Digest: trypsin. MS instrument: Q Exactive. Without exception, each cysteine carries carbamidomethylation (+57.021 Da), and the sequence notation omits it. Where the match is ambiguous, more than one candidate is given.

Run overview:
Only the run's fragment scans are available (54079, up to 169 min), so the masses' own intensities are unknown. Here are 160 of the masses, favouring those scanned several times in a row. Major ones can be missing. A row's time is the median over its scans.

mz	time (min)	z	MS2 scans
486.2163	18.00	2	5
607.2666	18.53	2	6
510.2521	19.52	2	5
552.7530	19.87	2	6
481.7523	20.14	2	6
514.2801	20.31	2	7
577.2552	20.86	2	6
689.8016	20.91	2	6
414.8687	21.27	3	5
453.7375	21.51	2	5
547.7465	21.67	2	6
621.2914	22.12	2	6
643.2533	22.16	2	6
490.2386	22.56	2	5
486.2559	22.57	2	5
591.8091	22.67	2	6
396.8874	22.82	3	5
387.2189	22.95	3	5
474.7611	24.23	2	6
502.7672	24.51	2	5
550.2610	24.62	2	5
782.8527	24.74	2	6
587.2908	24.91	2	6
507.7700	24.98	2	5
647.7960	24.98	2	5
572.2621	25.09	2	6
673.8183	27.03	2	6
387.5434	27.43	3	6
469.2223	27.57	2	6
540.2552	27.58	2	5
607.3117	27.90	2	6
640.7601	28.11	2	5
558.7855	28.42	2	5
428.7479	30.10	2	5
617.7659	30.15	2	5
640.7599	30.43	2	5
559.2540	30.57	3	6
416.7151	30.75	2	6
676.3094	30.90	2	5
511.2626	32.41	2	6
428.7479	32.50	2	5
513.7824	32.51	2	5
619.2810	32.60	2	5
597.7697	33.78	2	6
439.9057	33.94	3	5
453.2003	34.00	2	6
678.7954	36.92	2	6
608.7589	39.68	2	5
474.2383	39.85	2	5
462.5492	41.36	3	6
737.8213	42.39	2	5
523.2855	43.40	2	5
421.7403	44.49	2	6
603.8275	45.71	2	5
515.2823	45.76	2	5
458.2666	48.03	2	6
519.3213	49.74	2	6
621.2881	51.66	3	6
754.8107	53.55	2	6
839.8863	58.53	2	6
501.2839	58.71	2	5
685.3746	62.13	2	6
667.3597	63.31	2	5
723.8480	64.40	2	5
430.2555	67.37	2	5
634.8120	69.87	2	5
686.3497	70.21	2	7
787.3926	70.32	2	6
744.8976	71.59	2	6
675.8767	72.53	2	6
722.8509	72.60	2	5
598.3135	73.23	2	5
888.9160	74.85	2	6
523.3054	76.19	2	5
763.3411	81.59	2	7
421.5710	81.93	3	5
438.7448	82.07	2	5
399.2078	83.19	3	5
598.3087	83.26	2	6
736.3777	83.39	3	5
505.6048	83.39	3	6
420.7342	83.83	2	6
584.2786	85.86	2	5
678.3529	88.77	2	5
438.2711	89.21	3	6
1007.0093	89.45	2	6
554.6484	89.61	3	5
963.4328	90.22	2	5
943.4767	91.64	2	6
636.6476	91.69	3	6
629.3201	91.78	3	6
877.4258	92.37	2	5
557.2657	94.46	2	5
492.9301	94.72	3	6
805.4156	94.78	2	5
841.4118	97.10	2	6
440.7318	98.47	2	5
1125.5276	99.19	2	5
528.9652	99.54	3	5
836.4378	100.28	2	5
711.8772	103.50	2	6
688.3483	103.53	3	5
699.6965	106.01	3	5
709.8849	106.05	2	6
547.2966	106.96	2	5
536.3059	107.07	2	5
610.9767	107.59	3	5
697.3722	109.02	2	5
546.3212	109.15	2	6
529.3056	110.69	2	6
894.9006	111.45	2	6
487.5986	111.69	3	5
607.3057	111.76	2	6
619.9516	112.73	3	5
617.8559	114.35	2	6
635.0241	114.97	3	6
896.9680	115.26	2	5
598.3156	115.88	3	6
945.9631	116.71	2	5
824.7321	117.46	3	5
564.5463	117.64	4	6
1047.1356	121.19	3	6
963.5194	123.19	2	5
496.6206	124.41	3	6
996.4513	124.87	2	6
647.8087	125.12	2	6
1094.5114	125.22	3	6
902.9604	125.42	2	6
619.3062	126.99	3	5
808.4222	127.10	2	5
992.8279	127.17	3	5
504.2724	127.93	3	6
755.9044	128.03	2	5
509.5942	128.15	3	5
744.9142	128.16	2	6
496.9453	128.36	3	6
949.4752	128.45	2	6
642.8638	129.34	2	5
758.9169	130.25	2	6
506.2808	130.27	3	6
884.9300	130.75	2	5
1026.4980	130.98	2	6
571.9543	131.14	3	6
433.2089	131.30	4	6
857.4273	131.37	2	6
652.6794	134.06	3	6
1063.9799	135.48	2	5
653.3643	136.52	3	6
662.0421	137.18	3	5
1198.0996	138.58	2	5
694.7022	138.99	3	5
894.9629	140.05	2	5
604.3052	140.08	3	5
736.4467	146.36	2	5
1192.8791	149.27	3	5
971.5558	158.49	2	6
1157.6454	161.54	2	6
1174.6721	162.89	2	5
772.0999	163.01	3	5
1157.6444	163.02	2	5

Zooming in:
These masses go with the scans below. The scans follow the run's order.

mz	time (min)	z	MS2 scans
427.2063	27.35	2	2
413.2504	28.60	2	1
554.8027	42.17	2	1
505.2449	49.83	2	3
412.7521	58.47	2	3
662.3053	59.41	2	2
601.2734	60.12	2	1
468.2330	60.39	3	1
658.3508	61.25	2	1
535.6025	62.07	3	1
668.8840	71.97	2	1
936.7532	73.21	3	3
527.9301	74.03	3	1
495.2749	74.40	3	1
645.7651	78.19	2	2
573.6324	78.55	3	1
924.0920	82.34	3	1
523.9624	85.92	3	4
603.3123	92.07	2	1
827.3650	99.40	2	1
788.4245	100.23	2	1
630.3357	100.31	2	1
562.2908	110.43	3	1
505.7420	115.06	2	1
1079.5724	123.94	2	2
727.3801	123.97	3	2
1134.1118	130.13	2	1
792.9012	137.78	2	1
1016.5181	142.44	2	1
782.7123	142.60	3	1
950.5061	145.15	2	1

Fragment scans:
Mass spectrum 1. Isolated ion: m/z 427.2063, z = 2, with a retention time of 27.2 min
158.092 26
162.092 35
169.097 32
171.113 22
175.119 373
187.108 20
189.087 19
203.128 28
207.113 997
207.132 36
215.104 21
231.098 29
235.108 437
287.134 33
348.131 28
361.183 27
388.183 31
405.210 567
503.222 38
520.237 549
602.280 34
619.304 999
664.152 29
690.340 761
Explained peaks: 175.119 is y1 | 405.210 is y3 | 520.237 is y4 | 619.304 is y5 | 690.340 is y6 | 235.108 is b2 | 158.092 is y1-17 | 287.134 is y2-17 | 388.183 is y3-17 | 602.280 is y5-17 | 207.113 is a2 | 171.113 is internal AV | 187.108 is internal VD-28 | 215.104 is internal VD | 231.098 is internal TE
Sequences that fit:
1) YAVDTER | 99%

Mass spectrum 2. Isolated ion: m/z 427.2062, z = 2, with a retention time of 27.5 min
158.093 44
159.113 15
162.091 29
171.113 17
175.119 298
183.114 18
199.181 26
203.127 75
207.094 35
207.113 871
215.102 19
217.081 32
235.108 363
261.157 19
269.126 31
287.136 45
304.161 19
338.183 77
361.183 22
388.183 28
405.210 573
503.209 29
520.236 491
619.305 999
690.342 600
The same precursor as scan 1 and at about the same time. The peaks in common include scan 1's b2, y1, y3, y4, y5 and y6.
Explained peaks: 175.119 is y1 | 304.161 is y2 | 405.210 is y3 | 520.236 is y4 | 619.305 is y5 | 690.342 is y6 | 235.108 is b2 | 158.093 is y1-17 | 287.136 is y2-17 | 388.183 is y3-17 | 503.209 is y4-17 | 207.113 is a2 | 171.113 is internal AV | 215.102 is internal VD | 217.081 is internal DT
Sequences that fit:
1) YAVDTER | 99%

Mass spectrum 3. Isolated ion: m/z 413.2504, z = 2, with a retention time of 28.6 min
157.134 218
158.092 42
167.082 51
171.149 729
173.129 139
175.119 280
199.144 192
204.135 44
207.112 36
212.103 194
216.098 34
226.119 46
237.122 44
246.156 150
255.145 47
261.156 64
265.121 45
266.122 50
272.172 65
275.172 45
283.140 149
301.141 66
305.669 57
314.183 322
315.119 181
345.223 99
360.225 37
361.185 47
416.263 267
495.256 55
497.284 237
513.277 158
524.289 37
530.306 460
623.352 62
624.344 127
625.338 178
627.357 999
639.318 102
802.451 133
Explained peaks: 175.119 is y1 | 246.156 is y2 | 345.223 is y3 | 416.263 is y4 | 530.306 is y5 | 627.357 is y6 | 314.183 is y6^2+ | 199.144 is b2 | 158.092 is y1-17 | 513.277 is y5-17 | 305.669 is y6-17^2+ | 171.149 is a2 | 212.103 is internal PN | 283.140 is internal PNA
Sequences that fit:
1) VVPNAVAR | 95%

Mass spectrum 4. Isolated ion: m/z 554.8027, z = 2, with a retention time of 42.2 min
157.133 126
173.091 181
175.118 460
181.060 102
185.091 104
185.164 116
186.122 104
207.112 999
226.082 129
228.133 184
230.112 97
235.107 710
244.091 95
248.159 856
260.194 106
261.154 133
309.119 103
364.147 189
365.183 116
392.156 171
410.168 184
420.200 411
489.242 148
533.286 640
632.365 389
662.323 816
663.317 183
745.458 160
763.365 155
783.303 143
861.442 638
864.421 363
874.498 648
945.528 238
Explained peaks: 248.159 is y2 | 632.365 is y5 | 745.458 is y6 | 874.498 is y7 | 945.528 is y8 | 235.107 is b2 | 364.147 is b3 | 861.442 is b7 | 207.112 is a2
Sequences that fit:
1) YAEIVRD[Methyl]TK | 55%
2) YAEIVR[Methyl]DTK | 30%

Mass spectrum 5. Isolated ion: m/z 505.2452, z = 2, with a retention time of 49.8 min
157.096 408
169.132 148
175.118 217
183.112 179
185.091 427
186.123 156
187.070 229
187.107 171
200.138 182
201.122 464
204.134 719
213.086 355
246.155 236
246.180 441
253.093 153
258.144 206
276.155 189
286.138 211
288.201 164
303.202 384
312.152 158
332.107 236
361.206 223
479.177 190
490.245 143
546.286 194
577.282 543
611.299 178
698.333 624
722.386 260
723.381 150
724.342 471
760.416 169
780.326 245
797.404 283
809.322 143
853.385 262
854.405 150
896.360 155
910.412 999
Explained peaks: 276.155 is y2 | 611.299 is y5 | 698.333 is y6 | 797.404 is y7 | 213.086 is b2 | 312.152 is b3 | 258.144 is y2-18 | 185.091 is a2
Sequences that fit:
1) DPVSTSFEK | 95%

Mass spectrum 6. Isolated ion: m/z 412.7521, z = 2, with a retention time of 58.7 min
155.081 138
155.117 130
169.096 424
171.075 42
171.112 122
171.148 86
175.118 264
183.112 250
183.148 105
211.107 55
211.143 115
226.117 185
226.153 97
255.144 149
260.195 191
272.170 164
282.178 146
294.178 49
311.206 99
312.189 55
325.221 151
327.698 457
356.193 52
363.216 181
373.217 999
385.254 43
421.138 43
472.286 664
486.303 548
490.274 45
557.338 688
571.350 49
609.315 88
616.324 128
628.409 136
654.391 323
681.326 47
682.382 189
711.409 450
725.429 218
Explained peaks: 175.118 is y1 | 373.217 is y3 | 486.303 is y4 | 557.338 is y5 | 654.391 is y6 | 327.698 is y6^2+ | 711.409 is y7 | 171.112 is b2 | 356.193 is y3-17 | 155.081 is internal GP | 169.096 is internal PA | 183.148 is internal LP-28 | 211.143 is internal LP | 226.117 is internal GPA | 282.178 is internal PAL | 294.178 is internal LPT-18 | 312.189 is internal LPT
Sequences that fit:
1) LGPALPTR | 98%

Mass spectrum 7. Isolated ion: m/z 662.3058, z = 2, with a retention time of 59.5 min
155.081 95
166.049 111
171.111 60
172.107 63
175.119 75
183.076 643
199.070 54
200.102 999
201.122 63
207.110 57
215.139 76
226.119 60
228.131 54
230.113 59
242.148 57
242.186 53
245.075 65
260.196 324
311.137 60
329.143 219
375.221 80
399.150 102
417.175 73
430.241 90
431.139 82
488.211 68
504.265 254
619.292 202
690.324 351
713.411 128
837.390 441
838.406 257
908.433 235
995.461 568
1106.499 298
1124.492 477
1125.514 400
Explained peaks: 260.196 is y2 | 375.221 is y3 | 504.265 is y4 | 619.292 is y5 | 690.324 is y6 | 837.390 is y7 | 908.433 is y8 | 995.461 is y9 | 1124.492 is y10 | 200.102 is b2 | 329.143 is b3 | 242.186 is y2-18 | 1106.499 is y10-18 | 183.076 is b2-17 | 311.137 is b3-18 | 399.150 is b4-17 | 172.107 is a2 | 245.075 is internal DE | 431.139 is internal ADED
Sequences that fit:
1) AQESAFADEDIK | 99%

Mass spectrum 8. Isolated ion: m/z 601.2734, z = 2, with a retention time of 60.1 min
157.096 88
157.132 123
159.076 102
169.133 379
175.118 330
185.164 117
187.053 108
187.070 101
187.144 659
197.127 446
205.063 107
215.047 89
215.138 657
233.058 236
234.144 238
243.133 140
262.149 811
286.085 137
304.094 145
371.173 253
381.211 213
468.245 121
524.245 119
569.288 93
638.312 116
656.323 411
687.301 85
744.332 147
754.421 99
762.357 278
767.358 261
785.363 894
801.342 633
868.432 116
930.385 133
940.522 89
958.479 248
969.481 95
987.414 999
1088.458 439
Explained peaks: 175.118 is y1 | 262.149 is y2 | 524.245 is y4 | 687.301 is y5 | 744.332 is y6 | 801.342 is y7 | 930.385 is y8 | 987.414 is y9 | 1088.458 is y10 | 215.138 is b2 | 197.127 is b2-18 | 187.144 is a2 | 159.076 is internal TG | 187.070 is internal GE
Sequences that fit:
1) ITGEGGYFDSR | 90%

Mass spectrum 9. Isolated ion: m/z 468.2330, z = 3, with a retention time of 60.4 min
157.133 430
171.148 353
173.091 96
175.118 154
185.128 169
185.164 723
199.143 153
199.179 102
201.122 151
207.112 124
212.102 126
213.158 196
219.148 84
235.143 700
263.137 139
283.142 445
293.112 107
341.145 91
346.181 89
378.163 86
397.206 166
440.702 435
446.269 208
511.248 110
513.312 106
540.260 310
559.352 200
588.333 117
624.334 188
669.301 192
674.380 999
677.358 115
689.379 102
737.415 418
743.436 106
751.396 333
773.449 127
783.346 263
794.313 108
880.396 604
Explained peaks: 175.118 is y1 | 346.181 is y3 | 540.260 is y5 | 669.301 is y6 | 783.346 is y7 | 880.396 is y8 | 440.702 is y8^2+ | 213.158 is b2 | 185.164 is a2 | 341.145 is internal PNE
Sequences that fit:
1) LVFYPNEGHGNR | 99%

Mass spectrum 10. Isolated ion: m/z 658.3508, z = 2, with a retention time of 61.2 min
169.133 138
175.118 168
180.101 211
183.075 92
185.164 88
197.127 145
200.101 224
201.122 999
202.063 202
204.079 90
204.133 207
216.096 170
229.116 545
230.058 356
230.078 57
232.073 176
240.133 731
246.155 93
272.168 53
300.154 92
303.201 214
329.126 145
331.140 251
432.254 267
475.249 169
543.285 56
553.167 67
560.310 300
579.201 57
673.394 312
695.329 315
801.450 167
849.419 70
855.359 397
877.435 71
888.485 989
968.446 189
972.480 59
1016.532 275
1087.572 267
Explained peaks: 175.118 is y1 | 246.155 is y2 | 432.254 is y4 | 560.310 is y5 | 673.394 is y6 | 801.450 is y7 | 888.485 is y8 | 1016.532 is y9 | 1087.572 is y10 | 229.116 is b2 | 300.154 is b3 | 543.285 is y5-17 | 201.122 is a2 | 200.101 is internal AQ | 216.096 is internal QS
Sequences that fit:
1) DIAQSQIQSVAR | 99%

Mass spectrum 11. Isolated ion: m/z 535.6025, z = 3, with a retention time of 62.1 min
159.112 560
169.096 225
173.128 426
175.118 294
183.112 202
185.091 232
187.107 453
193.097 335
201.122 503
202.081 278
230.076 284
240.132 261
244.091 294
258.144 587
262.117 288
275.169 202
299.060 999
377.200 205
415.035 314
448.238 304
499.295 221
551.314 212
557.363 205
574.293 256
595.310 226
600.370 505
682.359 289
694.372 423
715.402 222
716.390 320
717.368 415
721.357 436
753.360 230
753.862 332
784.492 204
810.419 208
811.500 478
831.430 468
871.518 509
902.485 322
Explained peaks: 377.200 is y3 | 448.238 is y4 | 694.372 is y6 | 831.430 is y7 | 595.310 is y11^2+ | 753.360 is y14^2+ | 187.107 is b2 | 258.144 is y2-18 | 169.096 is b2-18 | 159.112 is a2 | 753.862 is y14^2+ isotope
Sequences that fit:
1) VSNDGSTLHFVATEK | 99%

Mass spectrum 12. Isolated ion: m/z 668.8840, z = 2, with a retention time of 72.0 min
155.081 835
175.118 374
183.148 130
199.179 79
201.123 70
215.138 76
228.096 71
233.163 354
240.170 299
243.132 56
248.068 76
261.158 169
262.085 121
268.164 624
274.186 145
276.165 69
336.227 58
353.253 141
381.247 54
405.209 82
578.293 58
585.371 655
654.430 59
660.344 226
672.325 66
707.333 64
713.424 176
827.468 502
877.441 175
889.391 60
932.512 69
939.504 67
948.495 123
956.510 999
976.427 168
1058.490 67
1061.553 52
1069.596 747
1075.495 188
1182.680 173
Explained peaks: 175.118 is y1 | 274.186 is y2 | 585.371 is y5 | 713.424 is y6 | 827.468 is y7 | 956.510 is y8 | 1069.596 is y9 | 1182.680 is y10 | 155.081 is b2 | 268.164 is b3 | 381.247 is b4 | 240.170 is a3 | 353.253 is a4 | 215.138 is internal TI | 243.132 is internal IE
Sequences that fit:
1) GPIIENQPTIVR | 99%

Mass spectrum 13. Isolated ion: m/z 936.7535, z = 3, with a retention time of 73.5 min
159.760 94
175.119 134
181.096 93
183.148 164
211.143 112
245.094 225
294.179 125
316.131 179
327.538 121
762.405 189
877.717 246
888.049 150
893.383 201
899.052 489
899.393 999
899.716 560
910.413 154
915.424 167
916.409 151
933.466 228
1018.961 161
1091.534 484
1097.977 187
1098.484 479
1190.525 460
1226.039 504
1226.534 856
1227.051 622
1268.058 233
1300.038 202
Explained peaks: 175.119 is y1 | 762.405 is y8 | 933.466 is y10 | 1091.534 is y12 | 1018.961 is y21^2+ | 1097.977 is y23^2+ | 1190.525 is y25^2+ | 1226.039 is y26^2+ | 899.052 is y28^3+ | 211.143 is b2 | 893.383 is y19-17^2+ | 294.179 is b3-64 | 183.148 is a2 | 316.131 is internal PM[Oxidation]A | 899.393 is y28^3+ isotope | 1098.484 is y23^2+ isotope | 1226.534 is y26^2+ isotope
Sequences that fit:
1) LPM[Oxidation]AGQGTFSTQGNSSDGTGNGGSSVSLR with a sodium ion in place of a proton (+21.982 Da) (unlocalised) | 40%
2) something unlisted | 60%

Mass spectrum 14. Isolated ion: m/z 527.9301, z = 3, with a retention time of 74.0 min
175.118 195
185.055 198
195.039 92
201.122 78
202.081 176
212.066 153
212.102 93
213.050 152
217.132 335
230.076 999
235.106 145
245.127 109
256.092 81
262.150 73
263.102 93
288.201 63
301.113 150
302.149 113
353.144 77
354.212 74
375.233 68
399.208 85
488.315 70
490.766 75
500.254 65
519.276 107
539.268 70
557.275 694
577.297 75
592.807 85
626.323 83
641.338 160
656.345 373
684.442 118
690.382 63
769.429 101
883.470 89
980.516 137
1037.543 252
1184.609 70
Explained peaks: 175.118 is y1 | 262.150 is y2 | 399.208 is y3 | 500.254 is y4 | 557.275 is y5 | 656.345 is y6 | 769.429 is y7 | 883.470 is y8 | 980.516 is y9 | 490.766 is y9^2+ | 1037.543 is y10 | 519.276 is y10^2+ | 1184.609 is y11 | 592.807 is y11^2+ | 641.338 is y12^2+ | 230.076 is b2 | 301.113 is b3 | 539.268 is y5-18 | 212.066 is b2-18 | 213.050 is b2-17 | 202.081 is a2 | 212.102 is internal PN | 217.132 is internal PF-28 | 245.127 is internal PF | 302.149 is internal PFG | 626.323 is internal PFGPNL
Sequences that fit:
1) DNAPFGPNLVGTHSR | 99%

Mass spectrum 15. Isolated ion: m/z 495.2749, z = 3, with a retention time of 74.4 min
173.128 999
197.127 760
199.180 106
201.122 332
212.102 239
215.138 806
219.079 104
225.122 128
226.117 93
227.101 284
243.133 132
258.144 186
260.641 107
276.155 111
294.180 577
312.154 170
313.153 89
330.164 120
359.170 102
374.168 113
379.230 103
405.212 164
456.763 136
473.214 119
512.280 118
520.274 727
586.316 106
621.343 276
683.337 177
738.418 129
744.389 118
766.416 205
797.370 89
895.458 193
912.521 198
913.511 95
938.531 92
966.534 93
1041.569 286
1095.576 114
Explained peaks: 276.155 is y2 | 586.316 is y5 | 912.521 is y8 | 456.763 is y8^2+ | 1041.569 is y9 | 621.343 is y11^2+ | 243.133 is b2 | 330.164 is b3 | 258.144 is y2-18 | 512.280 is y9-18^2+ | 225.122 is b2-18 | 312.154 is b3-18 | 215.138 is a2
Sequences that fit:
1) EISLEAVRPNVEK | 99%

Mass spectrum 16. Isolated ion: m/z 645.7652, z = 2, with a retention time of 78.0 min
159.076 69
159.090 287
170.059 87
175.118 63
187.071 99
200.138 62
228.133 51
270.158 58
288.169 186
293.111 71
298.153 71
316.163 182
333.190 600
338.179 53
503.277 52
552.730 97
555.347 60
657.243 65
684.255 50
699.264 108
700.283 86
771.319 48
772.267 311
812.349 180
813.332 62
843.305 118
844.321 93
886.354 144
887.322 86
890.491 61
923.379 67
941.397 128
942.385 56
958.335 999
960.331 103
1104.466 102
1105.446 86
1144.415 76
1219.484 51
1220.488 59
Explained peaks: 333.190 is y2 | 699.264 is y5 | 812.349 is y6 | 941.397 is y7 | 1104.466 is y8 | 552.730 is y8^2+ | 1219.484 is y9 | 187.071 is b2 | 843.305 is b7 | 958.335 is b8 | 1144.415 is b9 | 316.163 is y2-17 | 923.379 is y7-18 | 159.076 is a2 | 200.138 is internal IN-28 | 228.133 is internal IN | 293.111 is internal YE | 159.090 is immonium W | 1220.488 is y9 isotope
Sequences that fit:
1) ADYEINDDWK + a sodium ion in place of a proton (+21.982 Da) (site open) | 90%

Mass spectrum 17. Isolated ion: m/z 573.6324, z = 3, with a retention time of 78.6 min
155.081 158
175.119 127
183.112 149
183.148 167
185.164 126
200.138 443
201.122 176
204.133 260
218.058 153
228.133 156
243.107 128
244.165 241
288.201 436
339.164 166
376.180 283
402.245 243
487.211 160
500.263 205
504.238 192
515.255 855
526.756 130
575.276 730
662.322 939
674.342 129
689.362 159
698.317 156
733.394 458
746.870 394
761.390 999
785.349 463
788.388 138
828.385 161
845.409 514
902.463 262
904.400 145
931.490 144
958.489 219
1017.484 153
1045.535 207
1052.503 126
Explained peaks: 204.133 is y2 | 376.180 is y4 | 504.238 is y5 | 575.276 is y6 | 674.342 is y7 | 788.388 is y8 | 845.409 is y9 | 958.489 is y10 | 515.255 is b5 | 662.322 is b6 | 761.390 is b7 | 931.490 is b9 | 1045.535 is b10 | 487.211 is y5-17 | 828.385 is y9-17 | 733.394 is a7
Sequences that fit:
1) RVGSDFVLGNVAQGDGK | 99%

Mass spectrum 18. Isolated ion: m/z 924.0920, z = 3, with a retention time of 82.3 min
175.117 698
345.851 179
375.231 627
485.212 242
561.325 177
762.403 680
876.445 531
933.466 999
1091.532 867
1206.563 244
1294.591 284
Explained peaks: 175.117 is y1 | 375.231 is y3 | 561.325 is y5 | 762.403 is y8 | 876.445 is y9 | 933.466 is y10 | 1091.532 is y12 | 1206.563 is y13 | 485.212 is internal PMAGQ
Sequences that fit:
1) LPMAGQGTFSTQGNSSDGTGNGGSSVSLR | 90%

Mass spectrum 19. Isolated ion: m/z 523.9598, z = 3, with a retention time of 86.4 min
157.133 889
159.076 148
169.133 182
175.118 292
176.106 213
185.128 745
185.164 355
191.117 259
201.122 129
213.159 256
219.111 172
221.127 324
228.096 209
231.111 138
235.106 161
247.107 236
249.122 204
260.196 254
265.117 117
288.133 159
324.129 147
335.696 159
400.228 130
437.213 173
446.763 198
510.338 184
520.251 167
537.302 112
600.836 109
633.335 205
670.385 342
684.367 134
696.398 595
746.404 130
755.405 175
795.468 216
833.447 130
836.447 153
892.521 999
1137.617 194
Explained peaks: 260.196 is y2 | 510.338 is y4 | 696.398 is y6 | 795.468 is y7 | 892.521 is y8 | 446.763 is y8^2+ | 1137.617 is y11 | 185.128 is b2 | 684.367 is y13-18^2+ | 157.133 is a2 | 159.076 is internal TG | 191.117 is internal AF-28 | 219.111 is internal AF | 221.127 is internal FT-28 | 231.111 is internal FT-18 | 249.122 is internal FT | 324.129 is internal GEH | 437.213 is internal GEHI | 520.251 is internal PVGEH | 633.335 is internal PVGEHI
Sequences that fit:
1) IAFTGSTPVGEHILK | 99%

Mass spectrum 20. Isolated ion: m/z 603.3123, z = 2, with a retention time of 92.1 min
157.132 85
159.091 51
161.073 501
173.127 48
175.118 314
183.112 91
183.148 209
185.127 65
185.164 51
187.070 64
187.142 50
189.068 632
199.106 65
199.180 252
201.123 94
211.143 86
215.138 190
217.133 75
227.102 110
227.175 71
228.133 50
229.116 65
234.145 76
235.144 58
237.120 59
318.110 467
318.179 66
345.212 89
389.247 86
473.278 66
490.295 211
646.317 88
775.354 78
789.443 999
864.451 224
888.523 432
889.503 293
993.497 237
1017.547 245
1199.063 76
Explained peaks: 175.118 is y1 | 389.247 is y3 | 490.295 is y4 | 789.443 is y7 | 1017.547 is y9 | 189.068 is b2 | 318.110 is b3 | 161.073 is a2 | 187.070 is internal GE | 187.142 is internal LT-28 | 201.123 is internal EV-28 | 215.138 is internal LT | 229.116 is internal EV
Sequences that fit:
1) GMEVGELTTLR | 99%

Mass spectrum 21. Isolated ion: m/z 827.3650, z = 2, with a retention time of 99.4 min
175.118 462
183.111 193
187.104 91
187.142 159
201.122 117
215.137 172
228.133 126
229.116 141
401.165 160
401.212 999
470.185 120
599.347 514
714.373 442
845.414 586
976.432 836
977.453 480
Explained peaks: 175.118 is y1 | 401.212 is y3 | 599.347 is y5 | 714.373 is y6 | 845.414 is y7 | 229.116 is b2 | 401.165 is b4 | 201.122 is a2
Sequences that fit:
1) IDGDNYMMDVVPER | 99%

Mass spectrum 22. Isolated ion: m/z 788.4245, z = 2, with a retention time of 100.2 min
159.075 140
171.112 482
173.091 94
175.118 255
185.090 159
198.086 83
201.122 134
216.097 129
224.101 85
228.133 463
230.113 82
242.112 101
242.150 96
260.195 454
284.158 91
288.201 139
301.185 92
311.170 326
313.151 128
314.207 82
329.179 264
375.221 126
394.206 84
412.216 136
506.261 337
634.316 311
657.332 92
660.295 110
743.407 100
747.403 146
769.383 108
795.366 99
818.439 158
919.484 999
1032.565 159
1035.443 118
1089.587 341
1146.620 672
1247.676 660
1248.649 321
Explained peaks: 260.195 is y2 | 375.221 is y3 | 506.261 is y4 | 634.316 is y5 | 747.403 is y6 | 818.439 is y7 | 919.484 is y8 | 1032.565 is y9 | 1089.587 is y10 | 1146.620 is y11 | 171.112 is b2 | 228.133 is b3 | 329.179 is b4 | 311.170 is b4-18 | 412.216 is b5-18 | 301.185 is a4 | 159.075 is internal GT | 173.091 is internal TA | 198.086 is internal TGG-18 | 216.097 is internal TGG | 230.113 is internal AGT | 242.150 is internal LQ
Sequences that fit:
1) VAGTTGGITALQMDIK | 99%

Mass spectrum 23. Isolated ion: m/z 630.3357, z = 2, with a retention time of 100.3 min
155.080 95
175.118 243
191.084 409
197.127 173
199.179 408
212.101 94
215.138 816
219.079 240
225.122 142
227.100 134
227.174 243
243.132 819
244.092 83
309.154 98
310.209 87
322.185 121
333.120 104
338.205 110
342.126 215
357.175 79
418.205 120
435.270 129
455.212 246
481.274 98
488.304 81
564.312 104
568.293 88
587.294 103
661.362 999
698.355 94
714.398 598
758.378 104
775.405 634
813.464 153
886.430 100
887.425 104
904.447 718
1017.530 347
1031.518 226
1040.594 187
Explained peaks: 175.118 is y1 | 322.185 is y2 | 435.270 is y3 | 564.312 is y4 | 661.362 is y5 | 775.405 is y6 | 904.447 is y7 | 1017.530 is y8 | 243.132 is b2 | 758.378 is y6-17 | 886.430 is y7-18 | 887.425 is y7-17 | 225.122 is b2-18 | 338.205 is b3-18 | 215.138 is a2 | 199.179 is internal LI-28 | 212.101 is internal NP | 227.100 is internal PE | 227.174 is internal LI | 244.092 is internal EN | 357.175 is internal IEN
Sequences that fit:
1) ELIENPELFR | 99%

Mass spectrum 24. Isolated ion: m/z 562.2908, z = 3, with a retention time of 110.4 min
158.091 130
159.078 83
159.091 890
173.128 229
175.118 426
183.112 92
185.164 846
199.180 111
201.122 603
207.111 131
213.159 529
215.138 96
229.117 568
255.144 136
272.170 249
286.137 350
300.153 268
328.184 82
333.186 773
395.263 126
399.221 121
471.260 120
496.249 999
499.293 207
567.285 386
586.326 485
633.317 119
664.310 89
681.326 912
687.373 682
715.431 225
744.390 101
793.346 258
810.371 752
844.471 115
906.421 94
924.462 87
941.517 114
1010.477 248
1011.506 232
Explained peaks: 175.118 is y1 | 333.186 is y3 | 496.249 is y4 | 567.285 is y5 | 681.326 is y6 | 810.371 is y7 | 1010.477 is y9 | 213.159 is b2 | 158.091 is y1-17 | 793.346 is y7-17 | 906.421 is y8-17 | 744.390 is b7-18 | 185.164 is a2 | 173.128 is internal SI-28 | 183.112 is internal SI-18 | 201.122 is internal SI | 229.117 is internal LD | 300.153 is internal LDA | 328.184 is internal VLD | 399.221 is internal VLDA
Sequences that fit:
1) LVLDAYSIENAYGTR | 99%

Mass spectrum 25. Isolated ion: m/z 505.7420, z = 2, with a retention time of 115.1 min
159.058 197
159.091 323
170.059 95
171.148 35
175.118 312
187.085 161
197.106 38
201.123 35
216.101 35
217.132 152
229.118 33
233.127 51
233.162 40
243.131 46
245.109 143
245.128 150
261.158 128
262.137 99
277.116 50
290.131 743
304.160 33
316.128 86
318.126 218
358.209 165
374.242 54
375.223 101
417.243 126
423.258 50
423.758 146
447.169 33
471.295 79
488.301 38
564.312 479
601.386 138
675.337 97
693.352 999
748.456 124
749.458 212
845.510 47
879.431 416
Explained peaks: 175.118 is y1 | 304.160 is y2 | 417.243 is y3 | 564.312 is y4 | 693.352 is y5 | 879.431 is y6 | 318.126 is b2 | 447.169 is b3 | 675.337 is y5-18 | 290.131 is a2 | 233.162 is internal FL-28 | 243.131 is internal LE | 261.158 is internal FL | 277.116 is internal EF | 316.128 is internal WE | 159.091 is immonium W
Sequences that fit:
1) MWEFLER | 95%

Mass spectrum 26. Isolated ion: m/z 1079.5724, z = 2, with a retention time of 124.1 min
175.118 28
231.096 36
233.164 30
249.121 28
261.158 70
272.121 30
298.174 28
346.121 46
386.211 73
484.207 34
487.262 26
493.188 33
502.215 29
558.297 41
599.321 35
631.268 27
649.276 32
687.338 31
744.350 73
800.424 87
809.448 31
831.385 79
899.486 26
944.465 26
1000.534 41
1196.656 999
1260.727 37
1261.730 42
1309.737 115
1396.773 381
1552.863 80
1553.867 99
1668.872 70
Explained peaks: 175.118 is y1 | 386.211 is y3 | 487.262 is y4 | 558.297 is y5 | 687.338 is y6 | 800.424 is y7 | 899.486 is y8 | 1000.534 is y9 | 1196.656 is y11 | 1309.737 is y12 | 1396.773 is y13 | 1552.863 is y15 | 261.158 is b2 | 744.350 is b7-18 | 831.385 is b8-18 | 944.465 is b9-18 | 233.164 is a2 | 231.096 is internal TE | 249.121 is internal FT | 272.121 is internal DGV | 298.174 is internal SIP | 346.121 is internal TED | 493.188 is internal FTED | 1553.867 is y15 isotope
Sequences that fit:
1) IFTEDGVSIPVTVIEATPNR | 99%

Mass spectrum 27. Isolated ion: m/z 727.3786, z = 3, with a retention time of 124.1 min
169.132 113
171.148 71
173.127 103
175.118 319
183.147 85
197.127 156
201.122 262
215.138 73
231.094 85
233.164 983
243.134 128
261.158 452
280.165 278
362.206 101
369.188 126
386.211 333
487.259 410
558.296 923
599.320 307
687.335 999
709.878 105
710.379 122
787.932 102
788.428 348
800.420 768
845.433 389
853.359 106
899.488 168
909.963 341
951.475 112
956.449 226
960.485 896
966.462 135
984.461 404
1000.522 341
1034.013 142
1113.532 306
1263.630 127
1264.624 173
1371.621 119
Explained peaks: nothing assigned
Sequences that fit: not identified

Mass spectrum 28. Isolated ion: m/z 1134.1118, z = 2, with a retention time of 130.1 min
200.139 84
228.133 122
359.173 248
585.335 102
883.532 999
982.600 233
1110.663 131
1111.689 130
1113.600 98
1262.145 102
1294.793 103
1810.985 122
Explained peaks: 883.532 is y9 | 982.600 is y10 | 1110.663 is y11 | 228.133 is b2 | 359.173 is b3 | 200.139 is a2
Sequences that fit:
1) NLMVNNTGEAIQVPVGLATLGR | 90%

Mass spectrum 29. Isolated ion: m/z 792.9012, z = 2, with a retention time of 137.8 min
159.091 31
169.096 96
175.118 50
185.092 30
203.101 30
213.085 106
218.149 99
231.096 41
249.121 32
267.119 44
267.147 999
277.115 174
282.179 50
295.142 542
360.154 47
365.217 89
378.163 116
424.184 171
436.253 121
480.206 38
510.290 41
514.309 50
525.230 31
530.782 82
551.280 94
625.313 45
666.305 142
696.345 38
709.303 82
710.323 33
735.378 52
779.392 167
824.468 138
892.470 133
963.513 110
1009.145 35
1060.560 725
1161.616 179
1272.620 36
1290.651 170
Explained peaks: 218.149 is y2 | 365.217 is y3 | 436.253 is y4 | 551.280 is y5 | 666.305 is y6 | 779.392 is y7 | 892.470 is y8 | 963.513 is y9 | 1060.560 is y10 | 530.782 is y10^2+ | 1161.616 is y11 | 1290.651 is y12 | 295.142 is b2 | 424.184 is b3 | 525.230 is b4 | 267.147 is a2 | 169.096 is internal PA | 203.101 is internal ET-28 | 213.085 is internal ET-18 | 231.096 is internal ET | 249.121 is internal FE-28 | 277.115 is internal FE | 282.179 is internal PAL | 360.154 is internal FET-18 | 378.163 is internal FET | 510.290 is internal PALLD | 625.313 is internal PALLDD
Sequences that fit:
1) FFETPALLDDAFAK | 99%

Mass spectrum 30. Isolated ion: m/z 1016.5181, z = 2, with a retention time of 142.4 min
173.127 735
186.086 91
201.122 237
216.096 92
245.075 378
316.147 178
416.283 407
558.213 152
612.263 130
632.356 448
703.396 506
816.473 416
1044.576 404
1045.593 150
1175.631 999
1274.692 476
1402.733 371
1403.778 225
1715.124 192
Explained peaks: 416.283 is y4 | 632.356 is y6 | 703.396 is y7 | 816.473 is y8 | 1044.576 is y10 | 1175.631 is y11 | 1274.692 is y12 | 1402.733 is y13 | 201.122 is b2 | 316.147 is b3 | 612.263 is b6-18 | 173.127 is a2 | 186.086 is internal GQ | 245.075 is internal DE
Sequences that fit:
1) TVDEGQQVMDLLASEGLVK | 99%

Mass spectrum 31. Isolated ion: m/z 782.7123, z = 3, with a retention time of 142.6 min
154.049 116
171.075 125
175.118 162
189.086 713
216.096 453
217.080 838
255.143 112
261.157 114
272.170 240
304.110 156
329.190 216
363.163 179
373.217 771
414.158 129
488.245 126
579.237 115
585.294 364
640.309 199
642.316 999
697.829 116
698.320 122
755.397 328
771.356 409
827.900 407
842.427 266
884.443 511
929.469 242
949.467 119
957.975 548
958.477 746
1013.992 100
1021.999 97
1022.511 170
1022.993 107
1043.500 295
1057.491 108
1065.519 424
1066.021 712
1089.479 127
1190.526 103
Explained peaks: 175.118 is y1 | 272.170 is y2 | 373.217 is y3 | 488.245 is y4 | 585.294 is y5 | 642.316 is y6 | 755.397 is y7 | 842.427 is y8 | 929.469 is y9 | 1043.500 is y10 | 697.829 is y13^2+ | 771.356 is y14^2+ | 827.900 is y15^2+ | 884.443 is y16^2+ | 957.975 is y17^2+ | 1021.999 is y18^2+ | 1065.519 is y19^2+ | 217.080 is b2 | 304.110 is b3 | 579.237 is b5 | 1089.479 is b9 | 1190.526 is b10 | 255.143 is y2-17 | 949.467 is y17-17^2+ | 414.158 is b4-18 | 189.086 is a2 | 216.096 is internal SQ | 261.157 is internal FL | 363.163 is internal SQF | 958.477 is y17^2+ isotope | 1066.021 is y19^2+ isotope
Sequences that fit:
1) SESQFLIFDTLNSSLGPDTPR and a sodium ion in place of a proton (+21.982 Da), position not fixed by the fragments | 90%

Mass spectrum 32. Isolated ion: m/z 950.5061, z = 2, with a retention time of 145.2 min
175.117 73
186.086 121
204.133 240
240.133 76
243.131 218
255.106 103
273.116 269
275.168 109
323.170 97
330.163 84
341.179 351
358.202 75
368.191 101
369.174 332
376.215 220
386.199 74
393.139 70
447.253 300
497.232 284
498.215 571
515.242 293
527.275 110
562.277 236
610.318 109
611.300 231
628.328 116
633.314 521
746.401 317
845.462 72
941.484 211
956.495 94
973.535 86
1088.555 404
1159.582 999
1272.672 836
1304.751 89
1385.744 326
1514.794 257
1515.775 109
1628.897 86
Explained peaks: 204.133 is y2 | 275.168 is y3 | 376.215 is y4 | 447.253 is y5 | 562.277 is y6 | 633.314 is y7 | 746.401 is y8 | 845.462 is y9 | 973.535 is y10 | 1088.555 is y11 | 1159.582 is y12 | 1272.672 is y13 | 1385.744 is y14 | 1514.794 is y15 | 186.086 is b2 | 273.116 is b3 | 386.199 is b4 | 515.242 is b5 | 628.328 is b6 | 358.202 is y4-18 | 956.495 is y10-17 | 255.106 is b3-18 | 368.191 is b4-18 | 369.174 is b4-17 | 497.232 is b5-18 | 498.215 is b5-17 | 610.318 is b6-18 | 611.300 is b6-17 | 941.484 is precursor-18^2+ | 243.131 is internal LE | 330.163 is internal SLE
Sequences that fit:
1) QGSLEILADQVIADATAGK | 99%

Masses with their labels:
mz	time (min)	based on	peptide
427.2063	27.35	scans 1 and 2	YAVDTER
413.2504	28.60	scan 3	VVPNAVAR
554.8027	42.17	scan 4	YAEIVRD[Methyl]TK (site uncertain)
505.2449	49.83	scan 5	DPVSTSFEK
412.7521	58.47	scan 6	LGPALPTR
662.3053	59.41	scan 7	AQESAFADEDIK
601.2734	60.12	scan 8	ITGEGGYFDSR
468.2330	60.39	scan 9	LVFYPNEGHGNR
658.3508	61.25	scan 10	DIAQSQIQSVAR
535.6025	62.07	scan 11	VSNDGSTLHFVATEK
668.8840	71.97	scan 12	GPIIENQPTIVR
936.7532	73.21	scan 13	LPM[Oxidation]AGQGTFSTQGNSSDGTGNGGSSVSLR and a sodium ion in place of a proton (+21.982 Da), position not fixed by the fragments (only a guess)
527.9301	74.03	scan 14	DNAPFGPNLVGTHSR
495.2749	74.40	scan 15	EISLEAVRPNVEK
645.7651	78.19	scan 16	ADYEINDDWK + a sodium ion in place of a proton (+21.982 Da) (site open)
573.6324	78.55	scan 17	RVGSDFVLGNVAQGDGK
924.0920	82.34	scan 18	LPMAGQGTFSTQGNSSDGTGNGGSSVSLR
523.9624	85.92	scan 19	IAFTGSTPVGEHILK
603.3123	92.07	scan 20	GMEVGELTTLR
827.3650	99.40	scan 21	IDGDNYMMDVVPER
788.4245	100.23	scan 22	VAGTTGGITALQMDIK
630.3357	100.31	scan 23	ELIENPELFR
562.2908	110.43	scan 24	LVLDAYSIENAYGTR
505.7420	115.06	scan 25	MWEFLER
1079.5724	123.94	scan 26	IFTEDGVSIPVTVIEATPNR
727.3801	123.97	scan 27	unknown
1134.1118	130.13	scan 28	NLMVNNTGEAIQVPVGLATLGR
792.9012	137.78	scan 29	FFETPALLDDAFAK
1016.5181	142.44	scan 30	TVDEGQQVMDLLASEGLVK
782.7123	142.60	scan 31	SESQFLIFDTLNSSLGPDTPR + a sodium ion in place of a proton (+21.982 Da) (site open)
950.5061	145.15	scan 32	QGSLEILADQVIADATAGK